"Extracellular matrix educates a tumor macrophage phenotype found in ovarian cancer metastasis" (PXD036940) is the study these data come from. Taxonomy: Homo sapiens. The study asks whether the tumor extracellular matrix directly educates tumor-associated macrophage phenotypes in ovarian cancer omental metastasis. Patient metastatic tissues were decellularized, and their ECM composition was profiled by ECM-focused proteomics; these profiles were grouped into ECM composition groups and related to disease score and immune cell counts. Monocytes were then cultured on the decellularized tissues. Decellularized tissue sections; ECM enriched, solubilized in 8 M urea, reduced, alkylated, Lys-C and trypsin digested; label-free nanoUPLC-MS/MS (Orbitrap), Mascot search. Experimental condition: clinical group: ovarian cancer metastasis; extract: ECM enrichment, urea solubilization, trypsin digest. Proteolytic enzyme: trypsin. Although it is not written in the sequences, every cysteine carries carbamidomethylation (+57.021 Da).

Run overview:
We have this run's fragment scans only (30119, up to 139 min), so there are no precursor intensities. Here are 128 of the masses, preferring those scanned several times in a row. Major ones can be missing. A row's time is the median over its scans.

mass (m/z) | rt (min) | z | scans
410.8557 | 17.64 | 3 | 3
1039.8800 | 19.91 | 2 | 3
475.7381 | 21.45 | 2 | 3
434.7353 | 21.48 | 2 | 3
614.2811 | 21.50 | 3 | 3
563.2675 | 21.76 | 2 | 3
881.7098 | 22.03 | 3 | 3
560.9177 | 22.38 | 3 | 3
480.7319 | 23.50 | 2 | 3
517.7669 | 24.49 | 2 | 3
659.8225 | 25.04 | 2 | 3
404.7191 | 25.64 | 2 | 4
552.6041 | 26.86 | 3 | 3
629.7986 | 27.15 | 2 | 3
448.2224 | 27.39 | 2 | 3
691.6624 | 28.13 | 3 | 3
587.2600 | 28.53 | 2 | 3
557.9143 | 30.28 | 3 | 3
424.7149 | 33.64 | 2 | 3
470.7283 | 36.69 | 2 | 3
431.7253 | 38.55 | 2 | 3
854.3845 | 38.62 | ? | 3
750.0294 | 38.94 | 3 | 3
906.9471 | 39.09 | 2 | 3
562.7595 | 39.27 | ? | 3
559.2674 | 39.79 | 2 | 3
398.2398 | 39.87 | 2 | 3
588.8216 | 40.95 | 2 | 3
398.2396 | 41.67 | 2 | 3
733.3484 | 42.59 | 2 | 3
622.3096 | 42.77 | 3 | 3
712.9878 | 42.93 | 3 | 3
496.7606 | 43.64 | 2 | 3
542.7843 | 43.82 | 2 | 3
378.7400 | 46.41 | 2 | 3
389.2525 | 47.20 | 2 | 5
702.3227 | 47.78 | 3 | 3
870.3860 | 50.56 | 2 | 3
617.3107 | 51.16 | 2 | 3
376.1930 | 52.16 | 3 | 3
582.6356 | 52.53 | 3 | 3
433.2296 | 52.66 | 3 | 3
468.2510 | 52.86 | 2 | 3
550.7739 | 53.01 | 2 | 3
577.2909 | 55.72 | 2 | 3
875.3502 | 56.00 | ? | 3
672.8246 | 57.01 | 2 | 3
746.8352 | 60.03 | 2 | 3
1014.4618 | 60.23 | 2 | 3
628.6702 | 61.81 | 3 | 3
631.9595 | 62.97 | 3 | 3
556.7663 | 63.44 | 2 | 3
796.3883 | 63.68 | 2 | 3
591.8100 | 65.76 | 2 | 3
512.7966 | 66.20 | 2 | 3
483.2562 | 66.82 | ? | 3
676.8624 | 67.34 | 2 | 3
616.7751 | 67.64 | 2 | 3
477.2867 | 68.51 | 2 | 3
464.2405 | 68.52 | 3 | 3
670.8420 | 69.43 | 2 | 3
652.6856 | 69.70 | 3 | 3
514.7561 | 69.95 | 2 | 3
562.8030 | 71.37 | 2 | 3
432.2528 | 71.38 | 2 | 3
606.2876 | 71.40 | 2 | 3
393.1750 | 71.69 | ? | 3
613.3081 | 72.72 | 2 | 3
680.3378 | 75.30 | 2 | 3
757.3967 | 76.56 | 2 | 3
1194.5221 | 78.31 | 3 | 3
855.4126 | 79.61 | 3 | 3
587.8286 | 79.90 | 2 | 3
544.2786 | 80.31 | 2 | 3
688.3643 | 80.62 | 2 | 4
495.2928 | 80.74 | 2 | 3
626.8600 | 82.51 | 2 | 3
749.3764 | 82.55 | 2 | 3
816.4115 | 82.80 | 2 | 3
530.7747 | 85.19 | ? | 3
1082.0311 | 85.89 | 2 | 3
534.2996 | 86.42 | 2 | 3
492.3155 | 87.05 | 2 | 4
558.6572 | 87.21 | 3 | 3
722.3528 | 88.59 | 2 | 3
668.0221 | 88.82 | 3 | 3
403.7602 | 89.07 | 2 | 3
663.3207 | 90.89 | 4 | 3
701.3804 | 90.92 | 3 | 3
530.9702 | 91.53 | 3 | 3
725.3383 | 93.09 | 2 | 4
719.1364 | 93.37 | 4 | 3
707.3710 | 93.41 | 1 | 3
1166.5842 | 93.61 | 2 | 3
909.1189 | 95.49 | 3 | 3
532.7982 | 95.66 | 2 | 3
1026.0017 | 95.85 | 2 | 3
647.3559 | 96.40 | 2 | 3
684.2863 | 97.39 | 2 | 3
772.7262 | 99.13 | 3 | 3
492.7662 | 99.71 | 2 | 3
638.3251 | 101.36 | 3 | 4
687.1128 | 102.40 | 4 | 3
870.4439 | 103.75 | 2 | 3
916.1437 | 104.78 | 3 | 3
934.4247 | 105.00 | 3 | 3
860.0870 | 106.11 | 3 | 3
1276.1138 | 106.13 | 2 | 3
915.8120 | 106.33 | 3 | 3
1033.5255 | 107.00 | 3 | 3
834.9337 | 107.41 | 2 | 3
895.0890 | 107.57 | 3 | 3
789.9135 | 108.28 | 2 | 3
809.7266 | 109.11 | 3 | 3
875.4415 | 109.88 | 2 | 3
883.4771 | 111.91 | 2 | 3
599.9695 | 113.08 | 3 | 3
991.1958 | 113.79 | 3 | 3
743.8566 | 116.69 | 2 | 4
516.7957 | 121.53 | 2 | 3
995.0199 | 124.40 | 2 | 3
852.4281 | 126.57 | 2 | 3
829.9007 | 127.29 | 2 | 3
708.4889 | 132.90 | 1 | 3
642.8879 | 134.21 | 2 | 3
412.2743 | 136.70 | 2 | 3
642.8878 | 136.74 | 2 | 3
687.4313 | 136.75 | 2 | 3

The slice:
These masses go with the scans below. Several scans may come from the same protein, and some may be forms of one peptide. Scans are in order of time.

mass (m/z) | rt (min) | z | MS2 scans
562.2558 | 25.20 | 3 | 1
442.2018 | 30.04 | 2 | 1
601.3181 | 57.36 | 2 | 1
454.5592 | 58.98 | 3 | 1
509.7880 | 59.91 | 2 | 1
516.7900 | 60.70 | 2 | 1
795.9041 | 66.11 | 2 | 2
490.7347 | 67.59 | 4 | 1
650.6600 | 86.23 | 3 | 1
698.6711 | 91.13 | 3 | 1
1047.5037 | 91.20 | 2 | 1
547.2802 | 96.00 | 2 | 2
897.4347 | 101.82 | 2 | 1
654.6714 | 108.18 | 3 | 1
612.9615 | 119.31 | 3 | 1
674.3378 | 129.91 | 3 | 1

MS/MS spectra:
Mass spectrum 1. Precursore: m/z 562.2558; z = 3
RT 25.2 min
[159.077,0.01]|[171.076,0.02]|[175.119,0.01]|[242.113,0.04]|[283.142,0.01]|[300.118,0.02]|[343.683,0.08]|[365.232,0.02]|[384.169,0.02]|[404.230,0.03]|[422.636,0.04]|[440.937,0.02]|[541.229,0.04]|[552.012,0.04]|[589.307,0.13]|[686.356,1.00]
Explained peaks: {"a(2)": 159.08, "P[Oxidation]G internal": 171.08, "y(1)": 175.12, "P[Oxidation]GA internal": 242.11, "PGQ internal": 283.14, "b(3)": 300.12, "y(7)^2+": 343.68, "y(4)": 404.23, "b(6)": 541.23, "y(6)": 589.31, "y(7)": 686.36}
Putative peptide: GEP[Oxidation]GAP[Oxidation]GENGTPGQTGAR
Confidence: 0.35
Runners-up: nothing close
Source protein: Collagen alpha-2(I) chain (COL1A2, P08123), if the peptide is right

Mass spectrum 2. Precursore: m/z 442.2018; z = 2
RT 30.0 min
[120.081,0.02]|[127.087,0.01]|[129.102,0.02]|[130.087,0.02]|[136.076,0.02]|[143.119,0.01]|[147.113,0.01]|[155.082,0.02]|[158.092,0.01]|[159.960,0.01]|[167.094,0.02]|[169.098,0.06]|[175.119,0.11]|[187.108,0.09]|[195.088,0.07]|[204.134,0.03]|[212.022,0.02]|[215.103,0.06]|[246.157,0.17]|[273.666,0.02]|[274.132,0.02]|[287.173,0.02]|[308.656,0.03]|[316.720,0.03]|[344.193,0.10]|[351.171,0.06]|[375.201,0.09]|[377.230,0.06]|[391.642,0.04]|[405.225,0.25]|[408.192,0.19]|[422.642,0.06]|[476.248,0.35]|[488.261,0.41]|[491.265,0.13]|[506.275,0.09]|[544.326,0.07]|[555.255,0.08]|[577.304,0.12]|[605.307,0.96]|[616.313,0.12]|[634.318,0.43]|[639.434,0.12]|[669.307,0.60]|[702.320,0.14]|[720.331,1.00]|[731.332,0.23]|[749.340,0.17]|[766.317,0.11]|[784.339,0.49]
Explained peaks: {"immonium F": 120.08, "y(1)-H2O": 129.10, "y(1)-NH3": 130.09, "y(1)": 147.11, "a(2)": 187.11, "y(2)": 204.13, "b(2)": 215.10, "y(3)-CH4SO": 287.17, "y(4)-CH4SO": 344.19, "y(3)": 351.17, "y(4)": 408.19, "y(5)-CH4SO": 491.27, "y(5)": 555.26, "y(7)-CH4SO": 605.31, "y(7)": 669.31, "y(8)-CH4SO": 720.33, "y(8)-H2O": 766.32, "y(8)": 784.34}
Putative peptide: VDGGFGM[Oxidation]GK
Confidence: 0.99
Runners-up: nothing close
Source protein: Amine oxidase [copper-containing] 3 (AOC3, Q16853)

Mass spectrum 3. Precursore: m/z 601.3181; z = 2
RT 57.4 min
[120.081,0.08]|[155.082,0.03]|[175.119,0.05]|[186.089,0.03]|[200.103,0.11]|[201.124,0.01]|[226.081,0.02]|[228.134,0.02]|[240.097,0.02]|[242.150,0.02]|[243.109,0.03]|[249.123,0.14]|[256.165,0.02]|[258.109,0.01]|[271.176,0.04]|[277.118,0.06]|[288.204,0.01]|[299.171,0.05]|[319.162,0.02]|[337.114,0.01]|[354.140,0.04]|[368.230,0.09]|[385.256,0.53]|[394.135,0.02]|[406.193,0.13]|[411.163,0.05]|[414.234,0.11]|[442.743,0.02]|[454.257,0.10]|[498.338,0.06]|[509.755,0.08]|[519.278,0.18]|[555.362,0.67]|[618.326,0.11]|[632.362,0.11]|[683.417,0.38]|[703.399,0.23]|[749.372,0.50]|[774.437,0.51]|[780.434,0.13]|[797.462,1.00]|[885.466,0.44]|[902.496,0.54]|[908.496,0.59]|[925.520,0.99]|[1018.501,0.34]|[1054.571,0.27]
Explained peaks: {"immonium F": 120.08, "y(1)": 175.12, "QG internal": 186.09, "EQ-H2O internal": 240.10, "QN internal": 243.11, "a(2)": 249.12, "EQ internal": 258.11, "y(2)-NH3": 271.18, "b(2)": 277.12, "y(2)": 288.20, "QGL internal": 299.17, "y(3)-NH3": 368.23, "y(3)": 385.26, "y(4)": 498.34, "y(9)-NH3^2+": 519.28, "y(5)": 555.36, "y(6)": 683.42, "y(7)-NH3": 780.43, "y(7)": 797.46, "y(8)-NH3": 908.50, "y(8)": 925.52, "y(9)": 1054.57}
Putative peptide: FEQNQGLPLR
Confidence: 0.99
Runners-up: nothing close
Source protein: Amine oxidase [copper-containing] 3 (AOC3, Q16853)

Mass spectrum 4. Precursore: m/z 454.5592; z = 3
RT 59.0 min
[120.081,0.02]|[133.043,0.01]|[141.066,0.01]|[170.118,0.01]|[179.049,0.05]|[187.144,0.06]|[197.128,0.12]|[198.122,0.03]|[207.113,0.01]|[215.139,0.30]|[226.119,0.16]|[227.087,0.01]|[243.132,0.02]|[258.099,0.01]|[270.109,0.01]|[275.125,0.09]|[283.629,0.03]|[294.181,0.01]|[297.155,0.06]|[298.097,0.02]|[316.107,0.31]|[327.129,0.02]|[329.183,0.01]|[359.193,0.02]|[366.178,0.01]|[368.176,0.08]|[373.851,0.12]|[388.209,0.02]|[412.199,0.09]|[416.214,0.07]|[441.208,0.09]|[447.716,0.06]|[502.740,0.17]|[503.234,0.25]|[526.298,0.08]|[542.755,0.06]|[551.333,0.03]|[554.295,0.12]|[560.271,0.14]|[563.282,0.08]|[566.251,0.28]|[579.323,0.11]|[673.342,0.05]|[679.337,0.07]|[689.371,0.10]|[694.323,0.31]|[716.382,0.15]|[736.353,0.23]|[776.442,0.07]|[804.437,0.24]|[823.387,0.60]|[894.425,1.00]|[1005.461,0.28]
Explained peaks: {"immonium C(cam)": 133.04, "y(1)": 179.05, "PQ-CO internal": 198.12, "a(2)": 215.14, "PQ internal": 226.12, "y(3)^2+": 227.09, "b(2)": 243.13, "HH internal": 275.13, "y(4)^2+": 283.63, "PQA internal": 297.16, "y(2)-H2O": 298.10, "y(2)": 316.11, "ASGL internal": 329.18, "y(10)^3+": 373.85, "LHH internal": 388.21, "y(7)^2+": 412.20, "PQASG internal": 441.21, "y(8)^2+": 447.72, "y(9)-H2O^2+": 502.74, "y(9)-NH3^2+": 503.23, "PQASGL internal": 554.30, "y(10)^2+": 560.27, "y(4)": 566.25, "y(5)": 679.34, "y(6)": 736.35, "y(7)": 823.39, "y(8)": 894.43, "y(9)-NH3": 1005.46}
Putative peptide: ELPQASGLLHHC
Confidence: 0.99
Runners-up: nothing close
Source protein: Amine oxidase [copper-containing] 3 (AOC3, Q16853)

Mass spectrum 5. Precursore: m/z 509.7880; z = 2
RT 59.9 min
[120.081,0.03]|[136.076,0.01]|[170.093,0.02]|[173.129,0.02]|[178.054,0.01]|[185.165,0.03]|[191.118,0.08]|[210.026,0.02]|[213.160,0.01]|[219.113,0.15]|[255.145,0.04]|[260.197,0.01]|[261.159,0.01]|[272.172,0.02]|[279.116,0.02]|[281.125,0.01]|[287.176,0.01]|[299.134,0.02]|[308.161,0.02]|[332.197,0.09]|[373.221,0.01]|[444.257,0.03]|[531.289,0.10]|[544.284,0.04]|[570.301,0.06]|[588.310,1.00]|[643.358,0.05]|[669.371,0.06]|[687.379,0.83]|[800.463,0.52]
Explained peaks: {"immonium F": 120.08, "LV-CO internal": 185.17, "a(2)": 191.12, "LV internal": 213.16, "b(2)": 219.11, "y(2)-NH3": 255.15, "FL internal": 261.16, "y(2)": 272.17, "b(3)": 332.20, "y(3)": 373.22, "y(4)": 444.26, "y(5)": 531.29, "y(6)-H2O": 570.30, "y(6)": 588.31, "y(7)-H2O": 669.37, "y(7)": 687.38, "y(8)": 800.46}
Putative peptide: AFLVGSATPR
Confidence: 0.99
Runners-up: nothing close
Source protein: Amine oxidase [copper-containing] 3 (AOC3, Q16853)

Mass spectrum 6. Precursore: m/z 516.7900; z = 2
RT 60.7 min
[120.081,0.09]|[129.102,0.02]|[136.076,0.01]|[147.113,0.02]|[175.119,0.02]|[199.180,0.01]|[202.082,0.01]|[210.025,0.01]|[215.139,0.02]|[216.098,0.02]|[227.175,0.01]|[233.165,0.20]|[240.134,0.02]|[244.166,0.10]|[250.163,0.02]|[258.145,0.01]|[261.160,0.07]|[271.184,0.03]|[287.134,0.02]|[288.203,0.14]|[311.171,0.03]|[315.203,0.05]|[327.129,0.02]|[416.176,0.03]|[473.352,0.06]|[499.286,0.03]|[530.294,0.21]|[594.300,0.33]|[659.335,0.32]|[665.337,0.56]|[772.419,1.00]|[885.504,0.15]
Explained peaks: {"immonium F": 120.08, "y(1)-H2O": 129.10, "y(1)": 147.11, "LL-CO internal": 199.18, "SQ internal": 216.10, "LL internal": 227.18, "a(2)": 233.17, "y(2)": 244.17, "b(2)": 261.16, "SQA internal": 287.13, "y(3)": 315.20, "ESQA internal": 416.18, "y(5)": 530.29, "y(6)": 659.34, "y(7)": 772.42, "y(8)": 885.50}
Putative peptide: FLLESQAPK
Confidence: 0.99
Runners-up: nothing close
Source protein: Amine oxidase [copper-containing] 3 (AOC3, Q16853)

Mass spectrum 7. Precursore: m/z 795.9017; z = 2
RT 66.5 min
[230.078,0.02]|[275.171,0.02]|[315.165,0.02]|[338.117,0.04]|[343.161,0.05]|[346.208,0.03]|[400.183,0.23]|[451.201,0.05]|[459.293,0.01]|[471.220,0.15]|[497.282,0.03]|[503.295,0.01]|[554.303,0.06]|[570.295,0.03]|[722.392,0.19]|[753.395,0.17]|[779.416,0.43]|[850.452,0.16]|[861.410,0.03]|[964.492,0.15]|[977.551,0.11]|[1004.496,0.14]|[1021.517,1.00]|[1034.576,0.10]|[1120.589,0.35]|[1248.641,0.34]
Explained peaks: {"b(2)": 230.08, "a(3)": 315.17, "b(3)": 343.16, "b(4)": 400.18, "b(5)": 471.22, "y(5)": 497.28, "y(6)": 554.30, "b(6)": 570.30, "y(8)": 722.39, "y(9)": 779.42, "y(10)": 850.45, "y(11)": 964.49, "y(12)-NH3": 1004.50, "y(12)": 1021.52, "y(13)": 1120.59, "y(15)": 1248.64}
Putative peptide: [Carbamyl]-GEIGAVGNAGPAGPAGPR
Confidence: 0.90
Runners-up: nothing close
Source protein: Collagen alpha-2(I) chain (COL1A2, P08123)

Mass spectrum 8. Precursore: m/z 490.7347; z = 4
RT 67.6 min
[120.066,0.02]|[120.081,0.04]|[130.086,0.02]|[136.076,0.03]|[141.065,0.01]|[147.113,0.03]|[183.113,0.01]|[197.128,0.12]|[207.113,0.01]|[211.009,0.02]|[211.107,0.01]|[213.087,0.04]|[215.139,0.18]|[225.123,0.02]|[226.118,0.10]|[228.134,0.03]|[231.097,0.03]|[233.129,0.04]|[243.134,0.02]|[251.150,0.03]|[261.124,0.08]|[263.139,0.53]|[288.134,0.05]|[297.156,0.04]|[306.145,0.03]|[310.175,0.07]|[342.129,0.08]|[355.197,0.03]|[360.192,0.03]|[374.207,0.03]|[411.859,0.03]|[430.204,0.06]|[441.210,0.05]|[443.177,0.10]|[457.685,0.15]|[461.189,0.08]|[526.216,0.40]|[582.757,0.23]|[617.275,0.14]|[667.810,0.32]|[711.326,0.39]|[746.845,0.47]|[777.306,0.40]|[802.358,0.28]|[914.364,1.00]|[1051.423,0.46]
Relative to scan 4, this peptide measures about 598.25 Da heavier. Recurring here: that scan's b(2). Shifted by that mass, divided by the ion's charge: scan 4's y(1) to 777.31 (y(5) here), y(2) to 914.36 (y(6) here), y(3)^2+ to 526.22 (y(7)^2+ here), y(4)^2+ to 582.76 (y(8)^2+ here), y(7)^2+ to 711.33 (y(11)^2+ here).
Explained peaks: {"immonium F": 120.08, "y(1)-NH3": 130.09, "immonium Y": 136.08, "y(1)": 147.11, "a(2)": 215.14, "b(2)-H2O": 225.12, "PQ internal": 226.12, "b(2)": 243.13, "LH internal": 251.15, "PQA internal": 297.16, "y(2)": 310.18, "y(14)^4+": 430.20, "PQASG internal": 441.21, "y(6)^2+": 457.69, "y(7)^2+": 526.22, "y(8)^2+": 582.76, "y(4)": 617.28, "y(10)^2+": 667.81, "y(11)^2+": 711.33, "y(12)^2+": 746.85, "y(5)": 777.31, "y(13)-NH3^2+": 802.36, "y(6)": 914.36, "y(7)": 1051.42}
Putative peptide: ELPQASGLLHHCCFYK
Confidence: 0.99
Runners-up: nothing close
Source protein: Amine oxidase [copper-containing] 3 (AOC3, Q16853)

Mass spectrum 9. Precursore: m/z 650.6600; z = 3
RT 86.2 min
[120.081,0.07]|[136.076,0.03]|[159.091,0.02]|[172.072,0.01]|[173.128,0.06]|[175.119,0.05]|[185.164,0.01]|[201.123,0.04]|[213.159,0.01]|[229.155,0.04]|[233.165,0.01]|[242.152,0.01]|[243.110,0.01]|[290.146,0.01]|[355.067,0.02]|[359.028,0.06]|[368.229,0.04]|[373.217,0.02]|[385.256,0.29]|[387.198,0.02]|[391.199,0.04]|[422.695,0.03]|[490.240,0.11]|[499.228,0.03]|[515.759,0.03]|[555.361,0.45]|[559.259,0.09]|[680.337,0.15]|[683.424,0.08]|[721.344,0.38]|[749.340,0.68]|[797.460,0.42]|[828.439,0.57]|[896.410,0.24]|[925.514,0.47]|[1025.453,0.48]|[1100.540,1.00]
Against scan 3, the neutral mass is about 748.34 Da heavier. Shared peaks include scan 3's y(1), y(3), y(5), y(6), y(7) and y(8). Moved by the same mass: that scan's b(2) to 1025.45 (b(8) here).
Explained peaks: {"immonium F": 120.08, "y(1)": 175.12, "QN internal": 243.11, "y(3)-NH3": 368.23, "y(3)": 385.26, "b(4)": 490.24, "y(5)": 555.36, "y(6)": 683.42, "a(6)": 721.34, "b(6)": 749.34, "y(7)": 797.46, "b(7)": 896.41, "y(8)": 925.51, "b(8)": 1025.45}
Putative peptide: RDAFCVFEQNQGLPLR
Confidence: 0.99
Runners-up: nothing close
Source protein: Amine oxidase [copper-containing] 3 (AOC3, Q16853)

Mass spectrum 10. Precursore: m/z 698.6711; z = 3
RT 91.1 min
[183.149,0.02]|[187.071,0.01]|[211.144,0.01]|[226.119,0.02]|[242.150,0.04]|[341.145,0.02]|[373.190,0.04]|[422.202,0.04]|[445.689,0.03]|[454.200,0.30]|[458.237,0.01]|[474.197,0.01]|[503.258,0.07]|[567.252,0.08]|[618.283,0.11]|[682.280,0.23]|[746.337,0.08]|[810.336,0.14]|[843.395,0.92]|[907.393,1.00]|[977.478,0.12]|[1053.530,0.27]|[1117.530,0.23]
Explained peaks: {"PL-CO internal": 183.15, "GE internal": 187.07, "PL internal": 211.14, "PQ internal": 226.12, "b(2)": 242.15, "PQN[Deamidated] internal": 341.15, "b(3)": 373.19, "y(8)-CH4SO^2+": 422.20, "y(8)-NH3^2+": 445.69, "y(8)^2+": 454.20, "y(5)-CH4SO": 503.26, "y(5)": 567.25, "y(6)-CH4SO": 618.28, "y(6)": 682.28, "y(7)-CH4SO": 746.34, "y(7)": 810.34, "y(8)-CH4SO": 843.40, "y(8)": 907.39, "b(9)": 977.48, "y(10)-CH4SO": 1053.53, "y(10)": 1117.53}
Putative peptide: IQMLSFAGEPLPQN[Deamidated]SSM[Oxidation]AR
Confidence: 0.85
Runners-up: nothing close
Source protein: Amine oxidase [copper-containing] 3 (AOC3, Q16853)

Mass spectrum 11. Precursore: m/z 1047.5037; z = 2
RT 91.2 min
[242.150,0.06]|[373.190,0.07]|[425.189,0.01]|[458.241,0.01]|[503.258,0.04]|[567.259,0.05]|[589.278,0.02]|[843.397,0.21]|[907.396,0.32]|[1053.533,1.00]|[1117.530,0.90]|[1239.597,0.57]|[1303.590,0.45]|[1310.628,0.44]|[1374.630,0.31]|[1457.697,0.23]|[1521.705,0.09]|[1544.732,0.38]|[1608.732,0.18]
The same neutral mass as scan 10, in a different charge state and at about the same time. Recurring here: that scan's b(2), b(3), y(5), y(8) and y(10).
Explained peaks: {"b(2)": 242.15, "b(3)": 373.19, "y(5)-CH4SO": 503.26, "y(5)": 567.26, "y(8)-CH4SO": 843.40, "y(8)": 907.40, "y(10)-CH4SO": 1053.53, "y(10)": 1117.53, "y(12)-CH4SO": 1239.60, "y(12)": 1303.59, "y(13)-CH4SO": 1310.63, "y(13)": 1374.63, "y(14)-CH4SO": 1457.70, "y(14)": 1521.71, "y(15)-CH4SO": 1544.73, "y(15)": 1608.73}
Putative peptide: IQMLSFAGEPLPQN[Deamidated]SSM[Oxidation]AR
Confidence: 0.65
Runners-up: IQMLSFAGEPLPQ[Deamidated]NSSM[Oxidation]AR (confidence 0.30)
Too few site-determining ions to place the modification firmly.
Source protein: Amine oxidase [copper-containing] 3 (AOC3, Q16853)

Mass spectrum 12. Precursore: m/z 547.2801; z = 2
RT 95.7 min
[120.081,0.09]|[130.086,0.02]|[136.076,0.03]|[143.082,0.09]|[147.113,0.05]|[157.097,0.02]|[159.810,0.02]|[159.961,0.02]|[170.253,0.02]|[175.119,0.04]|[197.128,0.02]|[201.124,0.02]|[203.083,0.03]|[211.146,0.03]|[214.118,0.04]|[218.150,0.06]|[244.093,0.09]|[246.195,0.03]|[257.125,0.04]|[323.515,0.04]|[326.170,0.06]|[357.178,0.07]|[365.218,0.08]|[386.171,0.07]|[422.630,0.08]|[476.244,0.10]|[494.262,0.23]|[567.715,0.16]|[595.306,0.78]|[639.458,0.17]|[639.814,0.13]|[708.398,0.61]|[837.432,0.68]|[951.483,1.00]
Explained peaks: {"immonium F": 120.08, "y(1)-NH3": 130.09, "b(1)": 143.08, "y(1)": 147.11, "NE internal": 244.09, "b(2)": 257.13, "b(3)": 386.17, "y(8)^2+": 476.24, "y(6)": 708.40, "y(7)": 837.43, "y(8)": 951.48}
Putative peptide: [Carbamyl]-VNEAFETLK
Confidence: 0.80
Runners-up: nothing close
Source protein: Myoblast determination protein 1 (MYOD1, P15172), if the peptide is right

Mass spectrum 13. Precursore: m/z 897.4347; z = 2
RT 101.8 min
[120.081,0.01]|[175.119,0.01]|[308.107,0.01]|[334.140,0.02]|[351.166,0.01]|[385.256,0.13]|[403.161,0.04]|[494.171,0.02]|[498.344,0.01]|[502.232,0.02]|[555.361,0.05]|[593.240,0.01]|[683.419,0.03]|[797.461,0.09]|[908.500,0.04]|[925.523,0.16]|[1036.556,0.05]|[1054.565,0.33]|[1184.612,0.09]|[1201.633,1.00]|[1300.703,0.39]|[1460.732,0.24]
Against scan 9, this peptide measures about 156.10 Da lighter. Shared peaks include that scan's y(1), y(3), y(5), y(6), y(7) and y(8). Moved by the same mass: scan 9's b(4) to 334.14 (b(3) here), b(6) to 593.24 (b(5) here).
Explained peaks: {"immonium F": 120.08, "y(1)": 175.12, "FC internal": 308.11, "b(3)": 334.14, "y(3)": 385.26, "b(4)": 494.17, "y(4)": 498.34, "y(5)": 555.36, "b(5)": 593.24, "y(6)": 683.42, "y(7)": 797.46, "y(8)-NH3": 908.50, "y(8)": 925.52, "y(9)-H2O": 1036.56, "y(9)": 1054.57, "y(10)-NH3": 1184.61, "y(10)": 1201.63, "y(11)": 1300.70, "y(12)": 1460.73}
Putative peptide: DAFCVFEQNQGLPLR
Confidence: 0.99
Runners-up: nothing close
Source protein: Amine oxidase [copper-containing] 3 (AOC3, Q16853)

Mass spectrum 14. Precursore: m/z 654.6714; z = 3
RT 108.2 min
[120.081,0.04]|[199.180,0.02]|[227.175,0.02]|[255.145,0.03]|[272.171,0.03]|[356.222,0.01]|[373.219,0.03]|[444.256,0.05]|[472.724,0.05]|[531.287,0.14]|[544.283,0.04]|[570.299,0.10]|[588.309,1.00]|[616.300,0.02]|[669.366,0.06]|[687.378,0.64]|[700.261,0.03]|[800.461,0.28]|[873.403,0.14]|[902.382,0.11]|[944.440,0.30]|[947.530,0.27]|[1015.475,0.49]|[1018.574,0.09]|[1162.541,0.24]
Relative to scan 5, the neutral mass is about 943.43 Da heavier. Recurring here: that scan's y(2), y(3), y(4), y(5), y(6), y(7) and y(8). Shifted by that mass: scan 5's b(2) to 1162.54 (b(10) here).
Explained peaks: {"immonium F": 120.08, "a(2)": 199.18, "b(2)": 227.18, "y(2)-NH3": 255.15, "y(2)": 272.17, "b(3)": 356.22, "y(3)": 373.22, "y(4)": 444.26, "y(5)": 531.29, "y(6)-H2O": 570.30, "y(6)": 588.31, "b(5)": 616.30, "y(7)-H2O": 669.37, "y(7)": 687.38, "y(8)": 800.46, "b(7)": 873.40, "b(8)": 944.44, "y(9)": 947.53, "b(9)": 1015.48, "y(10)": 1018.57, "b(10)": 1162.54}
Putative peptide: LLEMEEQAAFLVGSATPR
Confidence: 0.99
Runners-up: nothing close
Source protein: Amine oxidase [copper-containing] 3 (AOC3, Q16853)

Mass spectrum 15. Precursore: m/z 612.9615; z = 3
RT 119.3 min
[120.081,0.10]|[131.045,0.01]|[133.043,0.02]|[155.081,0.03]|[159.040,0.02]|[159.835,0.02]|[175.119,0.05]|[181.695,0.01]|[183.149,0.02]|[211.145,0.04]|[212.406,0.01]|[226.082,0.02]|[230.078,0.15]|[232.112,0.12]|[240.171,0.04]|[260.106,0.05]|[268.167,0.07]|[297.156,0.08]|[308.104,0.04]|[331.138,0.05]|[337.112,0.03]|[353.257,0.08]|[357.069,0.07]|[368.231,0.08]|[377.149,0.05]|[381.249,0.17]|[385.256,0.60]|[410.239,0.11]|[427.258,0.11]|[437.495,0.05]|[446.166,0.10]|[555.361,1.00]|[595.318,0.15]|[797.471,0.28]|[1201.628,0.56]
Compared with scan 13, the neutral mass is about 43.01 Da heavier. The peaks in common include scan 13's y(1), y(3), y(5), y(7) and y(10). Shifted by that mass: scan 13's b(3) to 377.15.
Explained peaks: {"immonium F": 120.08, "a(1)": 131.05, "immonium C(cam)": 133.04, "b(1)": 159.04, "y(1)": 175.12, "LP-CO internal": 183.15, "LP internal": 211.15, "b(2)": 230.08, "CV-CO internal": 232.11, "CV internal": 260.11, "GLP internal": 268.17, "y(3)-NH3": 368.23, "b(3)": 377.15, "GLPL internal": 381.25, "y(3)": 385.26, "y(5)": 555.36, "y(7)": 797.47, "y(10)": 1201.63}
Putative peptide: [Carbamyl]-DAFCVFEQNQGLPLR
Confidence: 0.85
Runners-up: nothing close
Source protein: Amine oxidase [copper-containing] 3 (AOC3, Q16853)

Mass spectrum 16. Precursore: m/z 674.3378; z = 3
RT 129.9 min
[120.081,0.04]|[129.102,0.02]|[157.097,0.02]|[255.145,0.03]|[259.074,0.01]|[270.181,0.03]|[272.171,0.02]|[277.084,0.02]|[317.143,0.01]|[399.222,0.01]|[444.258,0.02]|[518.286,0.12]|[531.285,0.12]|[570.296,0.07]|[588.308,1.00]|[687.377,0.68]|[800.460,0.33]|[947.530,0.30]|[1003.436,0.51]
Compared with scan 14, this peptide measures about 59.00 Da heavier. Shared peaks include that scan's y(2), y(4), y(5), y(6), y(7), y(8) and y(9). Shifted by that mass: scan 14's b(8) to 1003.44.
Explained peaks: {"immonium F": 120.08, "a(1)": 129.10, "b(1)": 157.10, "y(2)-NH3": 255.15, "EM[Oxidation]-H2O internal": 259.07, "b(2)": 270.18, "y(2)": 272.17, "EM[Oxidation] internal": 277.08, "GSAT internal": 317.14, "b(3)": 399.22, "y(4)": 444.26, "y(5)": 531.29, "y(6)-H2O": 570.30, "y(6)": 588.31, "y(7)": 687.38, "y(8)": 800.46, "y(9)": 947.53, "b(8)": 1003.44}
Putative peptide: [Carbamyl]-LLEM[Oxidation]EEQAAFLVGSATPR
Confidence: 0.90
Runners-up: nothing close
Source protein: Amine oxidase [copper-containing] 3 (AOC3, Q16853)

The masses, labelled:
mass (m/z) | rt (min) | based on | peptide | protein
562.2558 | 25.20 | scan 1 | GEP[Oxidation]GAP[Oxidation]GENGTPGQTGAR (only a guess) | COL1A2, if the peptide is right
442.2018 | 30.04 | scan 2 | VDGGFGM[Oxidation]GK | AOC3
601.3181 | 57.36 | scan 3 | FEQNQGLPLR | AOC3
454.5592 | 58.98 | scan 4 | ELPQASGLLHHC | AOC3
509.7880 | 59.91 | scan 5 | AFLVGSATPR | AOC3
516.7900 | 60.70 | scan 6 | FLLESQAPK | AOC3
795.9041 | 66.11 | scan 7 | [Carbamyl]-GEIGAVGNAGPAGPAGPR | COL1A2
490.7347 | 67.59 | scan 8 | ELPQASGLLHHCCFYK | AOC3
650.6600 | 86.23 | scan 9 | RDAFCVFEQNQGLPLR | AOC3
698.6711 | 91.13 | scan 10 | IQMLSFAGEPLPQN[Deamidated]SSM[Oxidation]AR | AOC3
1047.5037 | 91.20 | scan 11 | IQMLSFAGEPLPQN[Deamidated]SSM[Oxidation]AR (site uncertain) | AOC3
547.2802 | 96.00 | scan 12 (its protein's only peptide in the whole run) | [Carbamyl]-VNEAFETLK (uncertain) | MYOD1, if the peptide is right (rests on one peptide)
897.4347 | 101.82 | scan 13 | DAFCVFEQNQGLPLR | AOC3
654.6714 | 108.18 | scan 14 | LLEMEEQAAFLVGSATPR | AOC3
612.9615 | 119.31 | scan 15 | [Carbamyl]-DAFCVFEQNQGLPLR | AOC3
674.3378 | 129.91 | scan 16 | [Carbamyl]-LLEM[Oxidation]EEQAAFLVGSATPR | AOC3

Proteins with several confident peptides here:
- Scans 2, 3, 4, 5, 6, 8, 9, 10, 11, 13, 14, 15 and 16: 10 peptides of Amine oxidase [copper-containing] 3 (AOC3, Q16853). These scans cover residues 187-202, 385-393, 415-423, 426-441, 568-585 and 605-623 of its 763 residues.